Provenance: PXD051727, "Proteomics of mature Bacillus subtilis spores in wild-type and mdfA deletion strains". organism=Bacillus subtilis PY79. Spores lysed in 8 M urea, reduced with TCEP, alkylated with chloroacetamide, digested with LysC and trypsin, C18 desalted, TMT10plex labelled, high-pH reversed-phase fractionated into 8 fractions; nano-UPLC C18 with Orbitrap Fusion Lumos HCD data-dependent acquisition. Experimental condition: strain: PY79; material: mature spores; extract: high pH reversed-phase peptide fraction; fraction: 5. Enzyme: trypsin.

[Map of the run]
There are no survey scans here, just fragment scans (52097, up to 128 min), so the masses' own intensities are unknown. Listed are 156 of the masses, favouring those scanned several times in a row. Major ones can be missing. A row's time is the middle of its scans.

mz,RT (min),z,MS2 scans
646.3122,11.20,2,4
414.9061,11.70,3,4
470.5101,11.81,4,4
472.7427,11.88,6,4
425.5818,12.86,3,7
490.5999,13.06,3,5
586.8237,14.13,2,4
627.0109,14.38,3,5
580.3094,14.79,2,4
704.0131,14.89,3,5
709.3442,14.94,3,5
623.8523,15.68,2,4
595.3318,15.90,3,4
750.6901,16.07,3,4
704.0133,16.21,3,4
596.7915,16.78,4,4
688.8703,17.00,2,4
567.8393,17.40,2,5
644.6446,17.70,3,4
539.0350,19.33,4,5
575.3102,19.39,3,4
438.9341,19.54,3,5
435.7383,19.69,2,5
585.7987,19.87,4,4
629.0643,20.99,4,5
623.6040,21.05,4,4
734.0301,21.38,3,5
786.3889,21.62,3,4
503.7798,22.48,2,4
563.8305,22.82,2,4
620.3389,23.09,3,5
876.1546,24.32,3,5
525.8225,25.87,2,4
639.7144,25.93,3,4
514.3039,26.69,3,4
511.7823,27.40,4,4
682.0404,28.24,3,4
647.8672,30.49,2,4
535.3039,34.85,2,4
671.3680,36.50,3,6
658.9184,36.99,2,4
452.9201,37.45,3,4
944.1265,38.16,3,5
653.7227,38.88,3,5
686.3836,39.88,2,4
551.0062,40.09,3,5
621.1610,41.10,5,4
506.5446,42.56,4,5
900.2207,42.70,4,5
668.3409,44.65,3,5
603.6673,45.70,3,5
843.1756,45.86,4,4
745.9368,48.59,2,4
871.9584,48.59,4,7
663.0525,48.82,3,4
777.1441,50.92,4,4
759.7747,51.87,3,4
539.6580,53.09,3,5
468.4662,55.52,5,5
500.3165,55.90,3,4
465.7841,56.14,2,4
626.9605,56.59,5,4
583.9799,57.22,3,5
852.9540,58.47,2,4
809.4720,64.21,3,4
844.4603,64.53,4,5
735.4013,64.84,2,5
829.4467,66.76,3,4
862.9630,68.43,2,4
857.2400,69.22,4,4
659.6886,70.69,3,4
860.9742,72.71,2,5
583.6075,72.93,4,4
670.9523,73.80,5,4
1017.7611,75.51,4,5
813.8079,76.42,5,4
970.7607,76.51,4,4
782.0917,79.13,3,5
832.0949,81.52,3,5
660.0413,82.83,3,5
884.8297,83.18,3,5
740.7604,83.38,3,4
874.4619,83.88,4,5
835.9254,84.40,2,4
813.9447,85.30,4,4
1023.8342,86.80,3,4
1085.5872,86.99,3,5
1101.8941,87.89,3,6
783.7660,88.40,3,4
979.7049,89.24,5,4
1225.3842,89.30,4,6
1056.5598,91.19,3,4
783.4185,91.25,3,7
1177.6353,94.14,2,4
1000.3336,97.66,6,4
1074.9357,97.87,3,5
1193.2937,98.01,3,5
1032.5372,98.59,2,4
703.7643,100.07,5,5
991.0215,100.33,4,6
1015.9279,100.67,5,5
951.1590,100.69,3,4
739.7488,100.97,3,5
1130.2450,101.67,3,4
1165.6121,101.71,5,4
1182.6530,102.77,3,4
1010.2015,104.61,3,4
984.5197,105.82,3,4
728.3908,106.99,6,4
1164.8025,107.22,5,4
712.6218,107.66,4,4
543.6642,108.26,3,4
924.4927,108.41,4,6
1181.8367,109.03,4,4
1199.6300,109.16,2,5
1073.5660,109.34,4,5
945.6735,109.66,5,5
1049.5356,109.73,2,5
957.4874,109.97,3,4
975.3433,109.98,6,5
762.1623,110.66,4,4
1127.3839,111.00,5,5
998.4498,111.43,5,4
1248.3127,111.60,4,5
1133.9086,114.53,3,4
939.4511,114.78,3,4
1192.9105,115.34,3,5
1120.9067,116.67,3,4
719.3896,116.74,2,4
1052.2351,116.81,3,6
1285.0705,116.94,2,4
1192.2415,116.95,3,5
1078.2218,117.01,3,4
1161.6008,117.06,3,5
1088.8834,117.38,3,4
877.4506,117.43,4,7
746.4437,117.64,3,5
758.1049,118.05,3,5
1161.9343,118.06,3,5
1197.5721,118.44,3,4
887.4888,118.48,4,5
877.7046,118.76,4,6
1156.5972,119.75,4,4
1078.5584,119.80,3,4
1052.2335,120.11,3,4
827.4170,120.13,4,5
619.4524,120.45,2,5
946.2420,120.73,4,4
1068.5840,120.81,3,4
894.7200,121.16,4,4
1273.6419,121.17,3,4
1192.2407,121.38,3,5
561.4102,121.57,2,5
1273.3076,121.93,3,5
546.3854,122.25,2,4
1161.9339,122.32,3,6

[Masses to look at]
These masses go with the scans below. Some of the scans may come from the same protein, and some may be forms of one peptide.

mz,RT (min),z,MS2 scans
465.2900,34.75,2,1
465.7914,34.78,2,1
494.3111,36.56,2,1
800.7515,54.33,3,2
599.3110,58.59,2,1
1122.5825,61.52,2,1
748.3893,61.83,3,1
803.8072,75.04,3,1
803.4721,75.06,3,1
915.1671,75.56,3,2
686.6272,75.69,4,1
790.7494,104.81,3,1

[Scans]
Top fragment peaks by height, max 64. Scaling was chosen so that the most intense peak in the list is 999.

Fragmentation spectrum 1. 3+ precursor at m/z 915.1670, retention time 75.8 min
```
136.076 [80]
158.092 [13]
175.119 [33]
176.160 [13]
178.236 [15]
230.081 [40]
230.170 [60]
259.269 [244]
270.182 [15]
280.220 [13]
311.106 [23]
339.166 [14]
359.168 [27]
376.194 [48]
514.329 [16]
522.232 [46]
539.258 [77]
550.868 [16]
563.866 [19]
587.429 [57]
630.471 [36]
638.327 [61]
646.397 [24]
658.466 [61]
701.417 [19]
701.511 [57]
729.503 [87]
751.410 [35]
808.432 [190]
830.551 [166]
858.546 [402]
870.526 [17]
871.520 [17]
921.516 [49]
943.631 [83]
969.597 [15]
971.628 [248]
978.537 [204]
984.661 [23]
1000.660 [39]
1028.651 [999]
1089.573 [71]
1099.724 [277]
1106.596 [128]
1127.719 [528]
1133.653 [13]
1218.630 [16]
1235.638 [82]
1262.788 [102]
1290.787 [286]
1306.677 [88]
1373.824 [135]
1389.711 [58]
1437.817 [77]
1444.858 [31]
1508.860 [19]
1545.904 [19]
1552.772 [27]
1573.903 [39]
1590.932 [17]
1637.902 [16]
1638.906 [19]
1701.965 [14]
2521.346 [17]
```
What each peak is: y1 = 175.119, y4 = 376.194, y5 = 539.258, y6 = 638.327, y7 = 751.410, y8 = 808.432, y9 = 921.516, y10 = 978.537, y11 = 1106.596, y12 = 1235.638, y13 = 1306.677, b1 = 587.429, b2 = 658.466, b3 = 729.503, b4 = 858.546, b5 = 971.628, b6 = 1028.651, b7 = 1127.719, b8 = 1290.787, b9 = 1437.817, b10 = 1508.860, b11 = 1637.902, y1-NH3 = 158.092, y4-NH3 = 359.168, y5-NH3 = 522.232, y11-NH3 = 1089.573, y14-CH4SO = 1389.711, y15-CH4SO = 1552.772, b9-CH4SO = 1373.824, b10-CH4SO = 1444.858, b11-CH4SO = 1573.903, b12-CH4SO = 1701.965, a2 = 630.471, a3 = 701.511, a4 = 830.551, a5 = 943.631, a6 = 1000.660, a7 = 1099.724, a8 = 1262.788, int(LGV) = 270.182, int(YM[+15.9949]) = 311.106, immonium Y = 136.076, cleaved tag = 230.170, b11 iso1 = 1638.906
Assignment: [+229.1629]-K[+229.1629]AAELGVYM[+15.9949]AEQGIGLVYGGSR [confident]

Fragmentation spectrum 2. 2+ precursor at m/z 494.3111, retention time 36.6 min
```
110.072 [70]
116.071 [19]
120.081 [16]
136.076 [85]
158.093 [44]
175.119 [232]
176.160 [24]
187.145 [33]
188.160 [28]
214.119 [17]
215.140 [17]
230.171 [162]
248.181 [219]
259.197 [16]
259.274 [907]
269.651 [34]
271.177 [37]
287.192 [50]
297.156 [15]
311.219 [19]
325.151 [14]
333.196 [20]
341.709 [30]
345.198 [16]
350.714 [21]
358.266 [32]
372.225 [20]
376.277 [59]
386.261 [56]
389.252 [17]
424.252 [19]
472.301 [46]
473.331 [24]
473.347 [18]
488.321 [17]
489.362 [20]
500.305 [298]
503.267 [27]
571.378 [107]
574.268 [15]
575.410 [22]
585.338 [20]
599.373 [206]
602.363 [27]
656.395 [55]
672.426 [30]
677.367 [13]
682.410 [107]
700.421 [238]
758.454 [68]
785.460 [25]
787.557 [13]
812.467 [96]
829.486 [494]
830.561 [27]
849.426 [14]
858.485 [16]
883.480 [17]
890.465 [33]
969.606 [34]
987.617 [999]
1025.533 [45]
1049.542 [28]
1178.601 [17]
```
What each peak is: y1 = 175.119, y3 = 389.252, y4 = 488.321, y5 = 602.363, b1 = 287.192, b2 = 386.261, b3 = 500.305, b4 = 599.373, b5 = 700.421, y1-NH3 = 158.093, y2-NH3 = 271.177, y3-NH3 = 372.225, y5-NH3 = 585.338, b5-H2O = 682.410, a1 = 259.197, a2 = 358.266, a4 = 571.378, a5 = 672.426, precursor = 987.617, cleaved tag = 230.171
Assignment: [+229.1629]-GVNVTIR [confident]

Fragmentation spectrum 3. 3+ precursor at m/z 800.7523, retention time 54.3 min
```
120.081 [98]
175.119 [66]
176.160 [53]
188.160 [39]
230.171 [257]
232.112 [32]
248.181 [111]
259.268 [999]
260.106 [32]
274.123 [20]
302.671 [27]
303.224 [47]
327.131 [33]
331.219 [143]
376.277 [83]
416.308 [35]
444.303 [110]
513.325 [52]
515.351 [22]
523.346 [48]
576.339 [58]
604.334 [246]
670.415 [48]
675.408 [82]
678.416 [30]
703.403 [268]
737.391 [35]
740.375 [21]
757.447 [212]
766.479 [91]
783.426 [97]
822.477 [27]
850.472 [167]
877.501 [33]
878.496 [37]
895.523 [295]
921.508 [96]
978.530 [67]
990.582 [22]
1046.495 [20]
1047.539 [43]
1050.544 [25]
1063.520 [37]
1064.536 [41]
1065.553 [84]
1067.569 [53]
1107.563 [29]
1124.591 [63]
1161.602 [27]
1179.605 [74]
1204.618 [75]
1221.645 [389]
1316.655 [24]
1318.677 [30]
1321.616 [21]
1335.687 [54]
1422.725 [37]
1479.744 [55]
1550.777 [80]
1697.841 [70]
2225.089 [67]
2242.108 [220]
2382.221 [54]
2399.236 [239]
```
What each peak is: y1 = 175.119, y4 = 766.479, y5 = 895.523, y7 = 1067.569, y8 = 1124.591, y9 = 1221.645, y10 = 1335.687, y11 = 1422.725, y12 = 1479.744, y12(2+) = 740.375, y13 = 1550.777, y14 = 1697.841, b1 = 331.219, b2 = 444.303, b3 = 604.334, b4 = 703.403, b5 = 850.472, b6 = 921.508, b7 = 978.530, b8 = 1065.553, b9 = 1179.605, y2-NH3 = 515.351, y3-NH3 = 678.416, y5-NH3 = 878.496, y7-NH3 = 1050.544, y8-NH3 = 1107.563, y9-NH3 = 1204.618, b9-H2O = 1161.602, b11-NH3 = 1316.655, a1 = 303.224, a2 = 416.308, a3 = 576.339, a4 = 675.408, a5 = 822.477, int(C[+57.0215]V-CO) = 232.112, int(C[+57.0215]V) = 260.106, int(IC[+57.0215]) = 274.123, int(PGGN[+0.9840]) = 327.131, immonium F = 120.081, cleaved tag = 230.171
Assignment: [+229.1629]-TIC[+57.0215]VFAGSNPGGN[+0.9840]EAYK[+229.1629]R [confident]

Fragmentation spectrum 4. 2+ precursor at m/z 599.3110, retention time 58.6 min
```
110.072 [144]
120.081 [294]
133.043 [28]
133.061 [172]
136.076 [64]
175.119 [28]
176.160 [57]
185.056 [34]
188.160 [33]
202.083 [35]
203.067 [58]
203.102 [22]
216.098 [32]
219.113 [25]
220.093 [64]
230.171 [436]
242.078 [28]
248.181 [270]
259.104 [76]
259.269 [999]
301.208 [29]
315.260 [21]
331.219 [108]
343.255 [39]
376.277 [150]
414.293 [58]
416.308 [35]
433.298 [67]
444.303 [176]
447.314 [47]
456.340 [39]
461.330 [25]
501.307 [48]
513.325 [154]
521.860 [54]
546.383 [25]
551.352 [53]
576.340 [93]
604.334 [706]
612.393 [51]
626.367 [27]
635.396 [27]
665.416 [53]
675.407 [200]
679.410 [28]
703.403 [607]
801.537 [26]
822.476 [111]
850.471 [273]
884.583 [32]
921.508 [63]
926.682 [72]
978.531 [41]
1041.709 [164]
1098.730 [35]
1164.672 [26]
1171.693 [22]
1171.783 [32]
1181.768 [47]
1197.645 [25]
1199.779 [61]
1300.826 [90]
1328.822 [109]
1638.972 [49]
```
Against scan 3, the neutral mass is about 1202.63 Da lighter. Shared peaks include that scan's b1, b2, b3, b4, b5, b6 and b7. Moved by the same mass: scan 3's y10 to 133.061 (y1 here), y11 to 220.093 (y2 here).
What each peak is: y1 = 133.061, y2 = 220.093, b1 = 331.219, b2 = 444.303, b3 = 604.334, b4 = 703.403, b5 = 850.471, b6 = 921.508, b7 = 978.531, y2-H2O = 202.083, y2-NH3 = 203.067, y3-H2O = 259.104, a2 = 416.308, a3 = 576.340, a4 = 675.407, a5 = 822.476, int(AGS) = 216.098, immonium F = 120.081, immonium C(cam) = 133.043, cleaved tag = 230.171
Assignment: [+229.1629]-TIC[+57.0215]VFAGSN [confident]

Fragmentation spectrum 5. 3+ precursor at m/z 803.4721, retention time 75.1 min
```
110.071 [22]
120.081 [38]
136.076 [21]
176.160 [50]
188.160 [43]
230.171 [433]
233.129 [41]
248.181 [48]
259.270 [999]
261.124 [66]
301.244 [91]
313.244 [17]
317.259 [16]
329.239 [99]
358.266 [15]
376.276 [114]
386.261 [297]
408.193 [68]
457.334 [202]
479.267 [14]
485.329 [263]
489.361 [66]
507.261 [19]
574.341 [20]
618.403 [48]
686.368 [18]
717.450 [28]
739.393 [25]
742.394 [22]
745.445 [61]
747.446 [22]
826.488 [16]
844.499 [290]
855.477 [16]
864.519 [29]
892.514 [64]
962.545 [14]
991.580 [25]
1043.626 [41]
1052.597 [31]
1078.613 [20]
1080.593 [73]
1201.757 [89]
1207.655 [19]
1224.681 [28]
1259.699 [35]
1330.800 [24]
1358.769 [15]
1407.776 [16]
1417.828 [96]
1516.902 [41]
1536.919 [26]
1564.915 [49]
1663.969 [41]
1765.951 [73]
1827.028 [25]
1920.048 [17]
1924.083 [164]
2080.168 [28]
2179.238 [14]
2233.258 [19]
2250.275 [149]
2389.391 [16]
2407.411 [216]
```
What each peak is: y1 = 376.276, y2 = 489.361, y3 = 618.403, y4 = 747.446, y5 = 844.499, y6 = 1201.757, y7 = 1330.800, y8 = 1417.828, y9 = 1516.902, y10 = 1663.969, y11 = 1827.028, y12 = 1924.083, y12(2+) = 962.545, y14 = 2080.168, b1 = 329.239, b2 = 386.261, b3 = 485.329, b5 = 745.445, b6 = 892.514, b7 = 991.580, b8 = 1078.613, b9 = 1207.655, b10 = 1564.915, b13 = 1920.048, y5-H2O = 826.488, a1 = 301.244, a2 = 358.266, a3 = 457.334, a5 = 717.450, a6 = 864.519, a10 = 1536.919, int(PY-CO) = 233.129, int(PY) = 261.124, int(PYF) = 408.193, int(VPYF) = 507.261, int(SEK[+229.1629]) = 574.341, immonium F = 120.081, immonium Y = 136.076, cleaved tag = 230.171
Assignment: [+229.1629]-VGVPYFVSEK[+229.1629]PEELK[+229.1629] [confident]

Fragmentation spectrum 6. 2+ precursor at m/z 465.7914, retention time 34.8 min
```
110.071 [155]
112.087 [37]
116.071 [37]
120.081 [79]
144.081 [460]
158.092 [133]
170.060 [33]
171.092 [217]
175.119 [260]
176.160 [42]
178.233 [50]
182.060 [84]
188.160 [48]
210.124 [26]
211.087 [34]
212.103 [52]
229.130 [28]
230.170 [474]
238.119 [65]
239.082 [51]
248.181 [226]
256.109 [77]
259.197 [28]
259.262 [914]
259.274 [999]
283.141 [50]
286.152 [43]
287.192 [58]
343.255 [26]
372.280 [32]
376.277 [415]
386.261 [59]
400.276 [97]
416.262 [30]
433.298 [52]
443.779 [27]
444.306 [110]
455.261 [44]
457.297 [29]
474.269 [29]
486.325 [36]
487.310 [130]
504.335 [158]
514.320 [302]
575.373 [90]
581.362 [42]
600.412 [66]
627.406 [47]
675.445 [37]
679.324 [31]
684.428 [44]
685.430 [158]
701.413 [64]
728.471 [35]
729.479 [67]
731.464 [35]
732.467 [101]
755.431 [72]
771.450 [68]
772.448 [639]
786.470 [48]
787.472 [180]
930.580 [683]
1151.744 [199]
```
What each peak is: y1 = 175.119, y4 = 416.262, b1 = 287.192, b2 = 400.276, b3 = 514.320, b4 = 627.406, b5 = 684.428, y1-NH3 = 158.092, y2-NH3 = 229.130, y3-NH3 = 286.152, a1 = 259.197, a2 = 372.280, a3 = 486.325, immonium R-NH3 = 112.087, cleaved tag = 230.170, b5 iso1 = 685.430
Assignment: [+229.1629]-GLNIGAR via the M+1 peak [leaning]

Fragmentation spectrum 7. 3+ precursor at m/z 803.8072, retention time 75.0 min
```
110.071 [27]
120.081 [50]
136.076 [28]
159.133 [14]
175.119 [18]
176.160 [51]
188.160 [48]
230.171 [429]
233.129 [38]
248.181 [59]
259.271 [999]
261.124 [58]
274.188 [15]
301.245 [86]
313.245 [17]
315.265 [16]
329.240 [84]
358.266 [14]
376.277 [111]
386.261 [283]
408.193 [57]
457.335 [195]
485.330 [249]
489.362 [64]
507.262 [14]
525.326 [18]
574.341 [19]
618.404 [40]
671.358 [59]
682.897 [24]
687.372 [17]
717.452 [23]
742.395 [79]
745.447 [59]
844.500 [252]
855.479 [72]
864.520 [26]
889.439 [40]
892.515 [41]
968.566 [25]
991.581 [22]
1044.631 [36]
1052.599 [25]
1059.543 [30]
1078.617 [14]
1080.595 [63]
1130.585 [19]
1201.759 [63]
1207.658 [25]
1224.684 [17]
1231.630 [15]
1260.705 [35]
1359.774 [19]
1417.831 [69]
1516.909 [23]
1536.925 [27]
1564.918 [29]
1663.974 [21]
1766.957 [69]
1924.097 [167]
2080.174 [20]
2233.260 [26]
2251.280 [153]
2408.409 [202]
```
What each peak is: y1 = 376.277, y2 = 489.362, y3 = 618.404, y5 = 844.500, y6 = 1201.759, y8 = 1417.831, y9 = 1516.909, y10 = 1663.974, y12 = 1924.097, y14 = 2080.174, b1 = 329.240, b2 = 386.261, b3 = 485.330, b5 = 745.447, b6 = 892.515, b7 = 991.581, b8 = 1078.617, b9 = 1207.658, b10 = 1564.918, a1 = 301.245, a2 = 358.266, a3 = 457.335, a5 = 717.452, a6 = 864.520, a10 = 1536.925, precursor = 2408.409, int(PY-CO) = 233.129, int(PY) = 261.124, int(PYF) = 408.193, int(VPYF) = 507.262, int(SEK[+229.1629]) = 574.341, immonium F = 120.081, immonium Y = 136.076, cleaved tag = 230.171
Assignment: [+229.1629]-VGVPYFVSEK[+229.1629]PEELK[+229.1629] via the M+1 peak [confident]

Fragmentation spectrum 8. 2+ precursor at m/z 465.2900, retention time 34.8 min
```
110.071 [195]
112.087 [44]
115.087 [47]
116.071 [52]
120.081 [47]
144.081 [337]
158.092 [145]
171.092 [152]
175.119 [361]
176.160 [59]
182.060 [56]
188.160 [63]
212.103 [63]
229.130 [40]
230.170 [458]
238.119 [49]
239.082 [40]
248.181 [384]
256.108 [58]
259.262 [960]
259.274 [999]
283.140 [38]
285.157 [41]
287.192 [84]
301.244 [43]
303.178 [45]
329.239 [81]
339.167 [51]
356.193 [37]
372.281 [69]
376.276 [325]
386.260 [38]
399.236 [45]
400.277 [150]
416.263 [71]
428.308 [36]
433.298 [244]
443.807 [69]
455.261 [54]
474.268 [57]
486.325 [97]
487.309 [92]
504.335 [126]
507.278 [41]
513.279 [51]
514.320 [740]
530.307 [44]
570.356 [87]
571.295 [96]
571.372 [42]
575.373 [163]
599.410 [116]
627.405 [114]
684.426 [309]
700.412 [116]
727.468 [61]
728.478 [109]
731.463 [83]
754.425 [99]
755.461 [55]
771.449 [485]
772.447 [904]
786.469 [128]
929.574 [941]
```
What each peak is: y1 = 175.119, y3 = 303.178, y4 = 416.263, y5 = 530.307, b1 = 287.192, b2 = 400.277, b3 = 514.320, b4 = 627.405, b5 = 684.426, b6 = 755.461, y1-NH3 = 158.092, y2-NH3 = 229.130, y4-NH3 = 399.236, y5-NH3 = 513.279, a2 = 372.281, a3 = 486.325, a4 = 599.410, a6 = 727.468, precursor = 929.574, int(NIG) = 285.157, int(NIGA) = 356.193, immonium R-NH3 = 112.087, cleaved tag = 230.170
Assignment: [+229.1629]-GLNIGAR [confident]

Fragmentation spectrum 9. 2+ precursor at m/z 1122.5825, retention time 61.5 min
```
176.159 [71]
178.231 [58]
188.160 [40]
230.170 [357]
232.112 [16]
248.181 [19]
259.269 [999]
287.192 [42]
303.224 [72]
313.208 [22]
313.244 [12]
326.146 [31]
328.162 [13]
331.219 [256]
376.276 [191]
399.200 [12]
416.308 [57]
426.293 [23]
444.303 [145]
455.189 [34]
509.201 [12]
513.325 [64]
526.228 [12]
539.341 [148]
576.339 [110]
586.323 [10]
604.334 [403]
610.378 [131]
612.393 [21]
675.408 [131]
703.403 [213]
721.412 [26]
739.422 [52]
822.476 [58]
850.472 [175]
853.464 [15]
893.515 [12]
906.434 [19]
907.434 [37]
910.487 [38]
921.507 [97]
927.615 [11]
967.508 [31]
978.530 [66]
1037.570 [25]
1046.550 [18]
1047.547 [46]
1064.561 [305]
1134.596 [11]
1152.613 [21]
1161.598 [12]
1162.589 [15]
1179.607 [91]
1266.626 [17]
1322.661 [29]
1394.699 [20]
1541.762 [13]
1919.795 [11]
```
What each peak is: y1 = 376.276, y2 = 539.341, y3 = 610.378, y4 = 739.422, y5 = 853.464, y6 = 910.487, y7 = 967.508, y8 = 1064.561, y11 = 1322.661, b1 = 331.219, b2 = 444.303, b3 = 604.334, b4 = 703.403, b5 = 850.472, b6 = 921.507, b7 = 978.530, b9 = 1179.607, y4-H2O = 721.412, y8-H2O = 1046.550, b2-H2O = 426.293, b3-H2O = 586.323, b8-H2O = 1047.547, b9-H2O = 1161.598, b9-NH3 = 1162.589, a1 = 303.224, a2 = 416.308, a3 = 576.339, a4 = 675.408, a5 = 822.476, a6 = 893.515, int(NPGG) = 326.146, int(PGGNE) = 455.189, int(PGGNEA) = 526.228, cleaved tag = 230.170
Assignment: [+229.1629]-TIC[+57.0215]VFAGSNPGGNEAYK[+229.1629] via the M+1 peak [confident]

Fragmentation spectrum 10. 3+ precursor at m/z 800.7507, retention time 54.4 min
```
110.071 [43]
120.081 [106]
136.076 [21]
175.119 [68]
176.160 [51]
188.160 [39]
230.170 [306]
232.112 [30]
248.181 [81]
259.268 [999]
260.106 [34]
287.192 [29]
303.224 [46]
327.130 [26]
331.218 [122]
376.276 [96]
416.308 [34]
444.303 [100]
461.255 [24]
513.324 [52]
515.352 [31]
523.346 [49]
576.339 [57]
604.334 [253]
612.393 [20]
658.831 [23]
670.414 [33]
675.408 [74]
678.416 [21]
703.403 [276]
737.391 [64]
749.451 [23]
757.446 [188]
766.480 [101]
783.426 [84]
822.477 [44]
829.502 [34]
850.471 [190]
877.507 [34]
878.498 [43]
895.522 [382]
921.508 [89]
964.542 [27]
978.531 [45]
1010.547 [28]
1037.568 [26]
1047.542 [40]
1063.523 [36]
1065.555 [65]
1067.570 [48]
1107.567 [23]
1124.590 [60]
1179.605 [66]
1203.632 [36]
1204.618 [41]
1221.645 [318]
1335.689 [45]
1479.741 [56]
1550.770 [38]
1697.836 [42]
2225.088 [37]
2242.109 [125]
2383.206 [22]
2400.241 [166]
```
Same precursor as scan 3 and at about the same time. Recurring here: that scan's y5, y7, y8, y9, y10, y12, y13 and y14.
What each peak is: y1 = 175.119, y4 = 766.480, y5 = 895.522, y6 = 1010.547, y7 = 1067.570, y8 = 1124.590, y9 = 1221.645, y10 = 1335.689, y12 = 1479.741, y13 = 1550.770, y14 = 1697.836, b1 = 331.218, b2 = 444.303, b3 = 604.334, b4 = 703.403, b5 = 850.471, b6 = 921.508, b7 = 978.531, b8 = 1065.555, b9 = 1179.605, y2-NH3 = 515.352, y3-NH3 = 678.416, y4-NH3 = 749.451, y5-H2O = 877.507, y5-NH3 = 878.498, y8-NH3 = 1107.567, y9-H2O = 1203.632, y9-NH3 = 1204.618, b8-H2O = 1047.542, a1 = 303.224, a2 = 416.308, a3 = 576.339, a4 = 675.408, a5 = 822.477, a8 = 1037.568, precursor = 2400.241, int(C[+57.0215]V-CO) = 232.112, int(C[+57.0215]V) = 260.106, int(PGGN[+0.9840]) = 327.130, immonium F = 120.081, immonium Y = 136.076, cleaved tag = 230.170
Assignment: [+229.1629]-TIC[+57.0215]VFAGSNPGGN[+0.9840]EAYK[+229.1629]R [confident]

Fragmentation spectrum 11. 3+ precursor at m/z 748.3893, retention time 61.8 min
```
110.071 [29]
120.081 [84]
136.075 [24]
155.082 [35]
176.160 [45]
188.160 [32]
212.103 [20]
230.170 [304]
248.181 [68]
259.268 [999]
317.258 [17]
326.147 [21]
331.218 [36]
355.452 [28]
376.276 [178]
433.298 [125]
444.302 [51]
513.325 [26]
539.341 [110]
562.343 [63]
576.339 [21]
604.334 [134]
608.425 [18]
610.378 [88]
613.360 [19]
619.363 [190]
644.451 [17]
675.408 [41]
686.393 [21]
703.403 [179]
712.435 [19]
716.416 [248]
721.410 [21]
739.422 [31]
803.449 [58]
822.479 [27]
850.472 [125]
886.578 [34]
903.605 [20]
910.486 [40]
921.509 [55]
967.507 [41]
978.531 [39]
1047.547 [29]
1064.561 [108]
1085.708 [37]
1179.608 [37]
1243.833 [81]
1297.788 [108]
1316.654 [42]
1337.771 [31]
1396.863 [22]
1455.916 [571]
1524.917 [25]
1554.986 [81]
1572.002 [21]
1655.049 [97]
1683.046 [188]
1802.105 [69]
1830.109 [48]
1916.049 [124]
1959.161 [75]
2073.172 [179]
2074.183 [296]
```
Relative to scan 4, the neutral mass is about 1045.54 Da heavier. Recurring here: scan 4's b1, b2, b3, b4, b5, b6 and b7.
What each peak is: y1 = 376.276, y2 = 539.341, y3 = 610.378, y4 = 739.422, y6 = 910.486, y7 = 967.507, y8 = 1064.561, b1 = 331.218, b2 = 444.302, b3 = 604.334, b4 = 703.403, b5 = 850.472, b6 = 921.509, b7 = 978.531, b9 = 1179.608, y4-H2O = 721.410, b8-H2O = 1047.547, b11-NH3 = 1316.654, a3 = 576.339, a4 = 675.408, a5 = 822.479, int(PGG) = 212.103, int(NPGG) = 326.147, immonium F = 120.081, immonium Y = 136.075, cleaved tag = 230.170
Assignment: [+229.1629]-TIC[+57.0215]VFAGSNPGGNEAYK[+229.1629] [confident]
Probably co-isolated: [+229.1629]-GK[+229.1629]LEK[+229.1629]PDVQFEDISPGEGK[+229.1629]/4 at m/z 748.18, with y2 = 433.298, y3 = 562.343, y4 = 619.363, b2 = 644.451, y5 = 716.416, y6 = 803.449, b4 = 886.578, b5 = 1243.833, b7 = 1455.916, b8 = 1554.986, b9 = 1683.046, b10 = 1830.109, b11 = 1959.161, b12 = 2074.183

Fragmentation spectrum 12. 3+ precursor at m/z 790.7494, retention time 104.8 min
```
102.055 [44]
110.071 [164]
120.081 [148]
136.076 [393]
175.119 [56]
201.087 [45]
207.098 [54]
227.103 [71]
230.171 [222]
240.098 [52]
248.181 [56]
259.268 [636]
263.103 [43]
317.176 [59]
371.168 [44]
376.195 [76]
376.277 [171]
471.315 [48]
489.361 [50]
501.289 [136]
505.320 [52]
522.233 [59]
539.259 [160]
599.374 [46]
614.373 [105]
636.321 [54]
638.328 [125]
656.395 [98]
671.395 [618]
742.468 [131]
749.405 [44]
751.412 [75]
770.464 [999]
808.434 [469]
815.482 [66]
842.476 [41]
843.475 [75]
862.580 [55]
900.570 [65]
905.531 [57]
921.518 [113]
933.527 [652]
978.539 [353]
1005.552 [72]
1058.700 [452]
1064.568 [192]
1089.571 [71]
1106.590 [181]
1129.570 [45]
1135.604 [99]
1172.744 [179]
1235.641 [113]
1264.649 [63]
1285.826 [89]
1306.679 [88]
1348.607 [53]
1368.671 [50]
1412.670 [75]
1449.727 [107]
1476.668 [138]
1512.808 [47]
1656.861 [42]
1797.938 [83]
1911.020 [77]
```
Relative to scan 1, the neutral mass is about 373.25 Da lighter. The peaks in common include that scan's y6, y7, y8, y9, y10, y11, y12 and y13. Shifted by that mass: scan 1's b9 to 1064.568 (b8 here), b10 to 1135.604 (b9 here), b11 to 1264.649 (b10 here).
What each peak is: y1 = 175.119, y4 = 376.195, y5 = 539.259, y6 = 638.328, y7 = 751.412, y8 = 808.434, y9 = 921.518, y10 = 978.539, y11 = 1106.590, y12 = 1235.641, y13 = 1306.679, b3 = 501.289, b4 = 614.373, b5 = 671.395, b6 = 770.464, b7 = 933.527, b8 = 1064.568, b9 = 1135.604, b10 = 1264.649, b12 = 1449.727, y5-NH3 = 522.233, y11-NH3 = 1089.571, a6 = 742.468, a7 = 905.531, int(AE) = 201.087, immonium E = 102.055, immonium Y = 136.076, cleaved tag = 230.171
Assignment: [+229.1629]-AAELGVYMAEQGIGLVYGGSR [confident]

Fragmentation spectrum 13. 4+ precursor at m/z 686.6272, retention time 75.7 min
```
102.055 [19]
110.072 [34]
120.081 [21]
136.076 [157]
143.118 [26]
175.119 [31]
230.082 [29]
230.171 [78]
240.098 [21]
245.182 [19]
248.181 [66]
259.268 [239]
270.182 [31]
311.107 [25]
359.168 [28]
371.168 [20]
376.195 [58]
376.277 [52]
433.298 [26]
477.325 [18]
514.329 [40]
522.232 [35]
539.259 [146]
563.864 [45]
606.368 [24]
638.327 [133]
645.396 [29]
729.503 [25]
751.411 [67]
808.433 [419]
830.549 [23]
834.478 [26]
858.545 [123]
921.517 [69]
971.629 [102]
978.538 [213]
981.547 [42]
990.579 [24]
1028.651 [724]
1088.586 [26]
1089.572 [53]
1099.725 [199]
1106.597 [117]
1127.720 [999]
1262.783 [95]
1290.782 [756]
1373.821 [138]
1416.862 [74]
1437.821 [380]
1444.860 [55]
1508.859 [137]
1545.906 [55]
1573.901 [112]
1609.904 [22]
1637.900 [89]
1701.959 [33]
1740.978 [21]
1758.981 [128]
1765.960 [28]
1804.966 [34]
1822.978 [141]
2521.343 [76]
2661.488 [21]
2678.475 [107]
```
Same neutral mass as scan 1, in a different charge state and at about the same time. Shared peaks include that scan's y4, y5, y6, y7, y8, y9, y10 and y11.
What each peak is: y1 = 175.119, y4 = 376.195, y5 = 539.259, y6 = 638.327, y7 = 751.411, y8 = 808.433, y9 = 921.517, y10 = 978.538, y11 = 1106.597, b3 = 729.503, b4 = 858.545, b5 = 971.629, b6 = 1028.651, b7 = 1127.720, b8 = 1290.782, b9 = 1437.821, b10 = 1508.859, b11 = 1637.900, b12 = 1765.960, b13 = 1822.978, y4-NH3 = 359.168, y5-NH3 = 522.232, y11-H2O = 1088.586, y11-NH3 = 1089.572, b9-CH4SO = 1373.821, b10-CH4SO = 1444.860, b11-CH4SO = 1573.901, b12-CH4SO = 1701.959, b13-CH4SO = 1758.981, b13-H2O = 1804.966, a4 = 830.549, a7 = 1099.725, a8 = 1262.783, a11 = 1609.904, int(LGV) = 270.182, int(YM[+15.9949]) = 311.107, immonium E = 102.055, immonium Y = 136.076, cleaved tag = 230.171
Assignment: [+229.1629]-K[+229.1629]AAELGVYM[+15.9949]AEQGIGLVYGGSR [confident]

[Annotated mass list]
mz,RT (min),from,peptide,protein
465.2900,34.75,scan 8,[+229.1629]-GLNIGAR,rlmN
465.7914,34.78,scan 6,[+229.1629]-GLNIGAR via the M+1 peak (uncertain),"rlmN, if the peptide is right"
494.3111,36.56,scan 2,[+229.1629]-GVNVTIR,rlmN
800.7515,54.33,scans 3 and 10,[+229.1629]-TIC[+57.0215]VFAGSNPGGN[+0.9840]EAYK[+229.1629]R,yvdD
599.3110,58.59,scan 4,[+229.1629]-TIC[+57.0215]VFAGSN,yvdD
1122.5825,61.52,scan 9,[+229.1629]-TIC[+57.0215]VFAGSNPGGNEAYK[+229.1629] via the M+1 peak,yvdD
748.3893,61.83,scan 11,[+229.1629]-TIC[+57.0215]VFAGSNPGGNEAYK[+229.1629],yvdD
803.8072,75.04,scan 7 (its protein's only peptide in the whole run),[+229.1629]-VGVPYFVSEK[+229.1629]PEELK[+229.1629] via the M+1 peak,hisH (rests on one peptide)
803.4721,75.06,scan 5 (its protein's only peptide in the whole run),[+229.1629]-VGVPYFVSEK[+229.1629]PEELK[+229.1629],hisH (rests on one peptide)
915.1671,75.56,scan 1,[+229.1629]-K[+229.1629]AAELGVYM[+15.9949]AEQGIGLVYGGSR,yvdD
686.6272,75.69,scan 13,[+229.1629]-K[+229.1629]AAELGVYM[+15.9949]AEQGIGLVYGGSR,yvdD
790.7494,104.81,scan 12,[+229.1629]-AAELGVYMAEQGIGLVYGGSR,yvdD

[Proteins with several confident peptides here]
- Scans 1, 3, 4, 9, 10, 11, 12 and 13: 5 peptides of LOG family protein YvdD (yvdD, O06986). These scans cover residues 3-42 of its 191 residues.
- Scans 2 and 8: 2 peptides of Probable dual-specificity RNA methyltransferase RlmN (rlmN, O34617). These scans cover residues 197-203 and 333-339 of its 363 residues. Scan 6 may belong here too.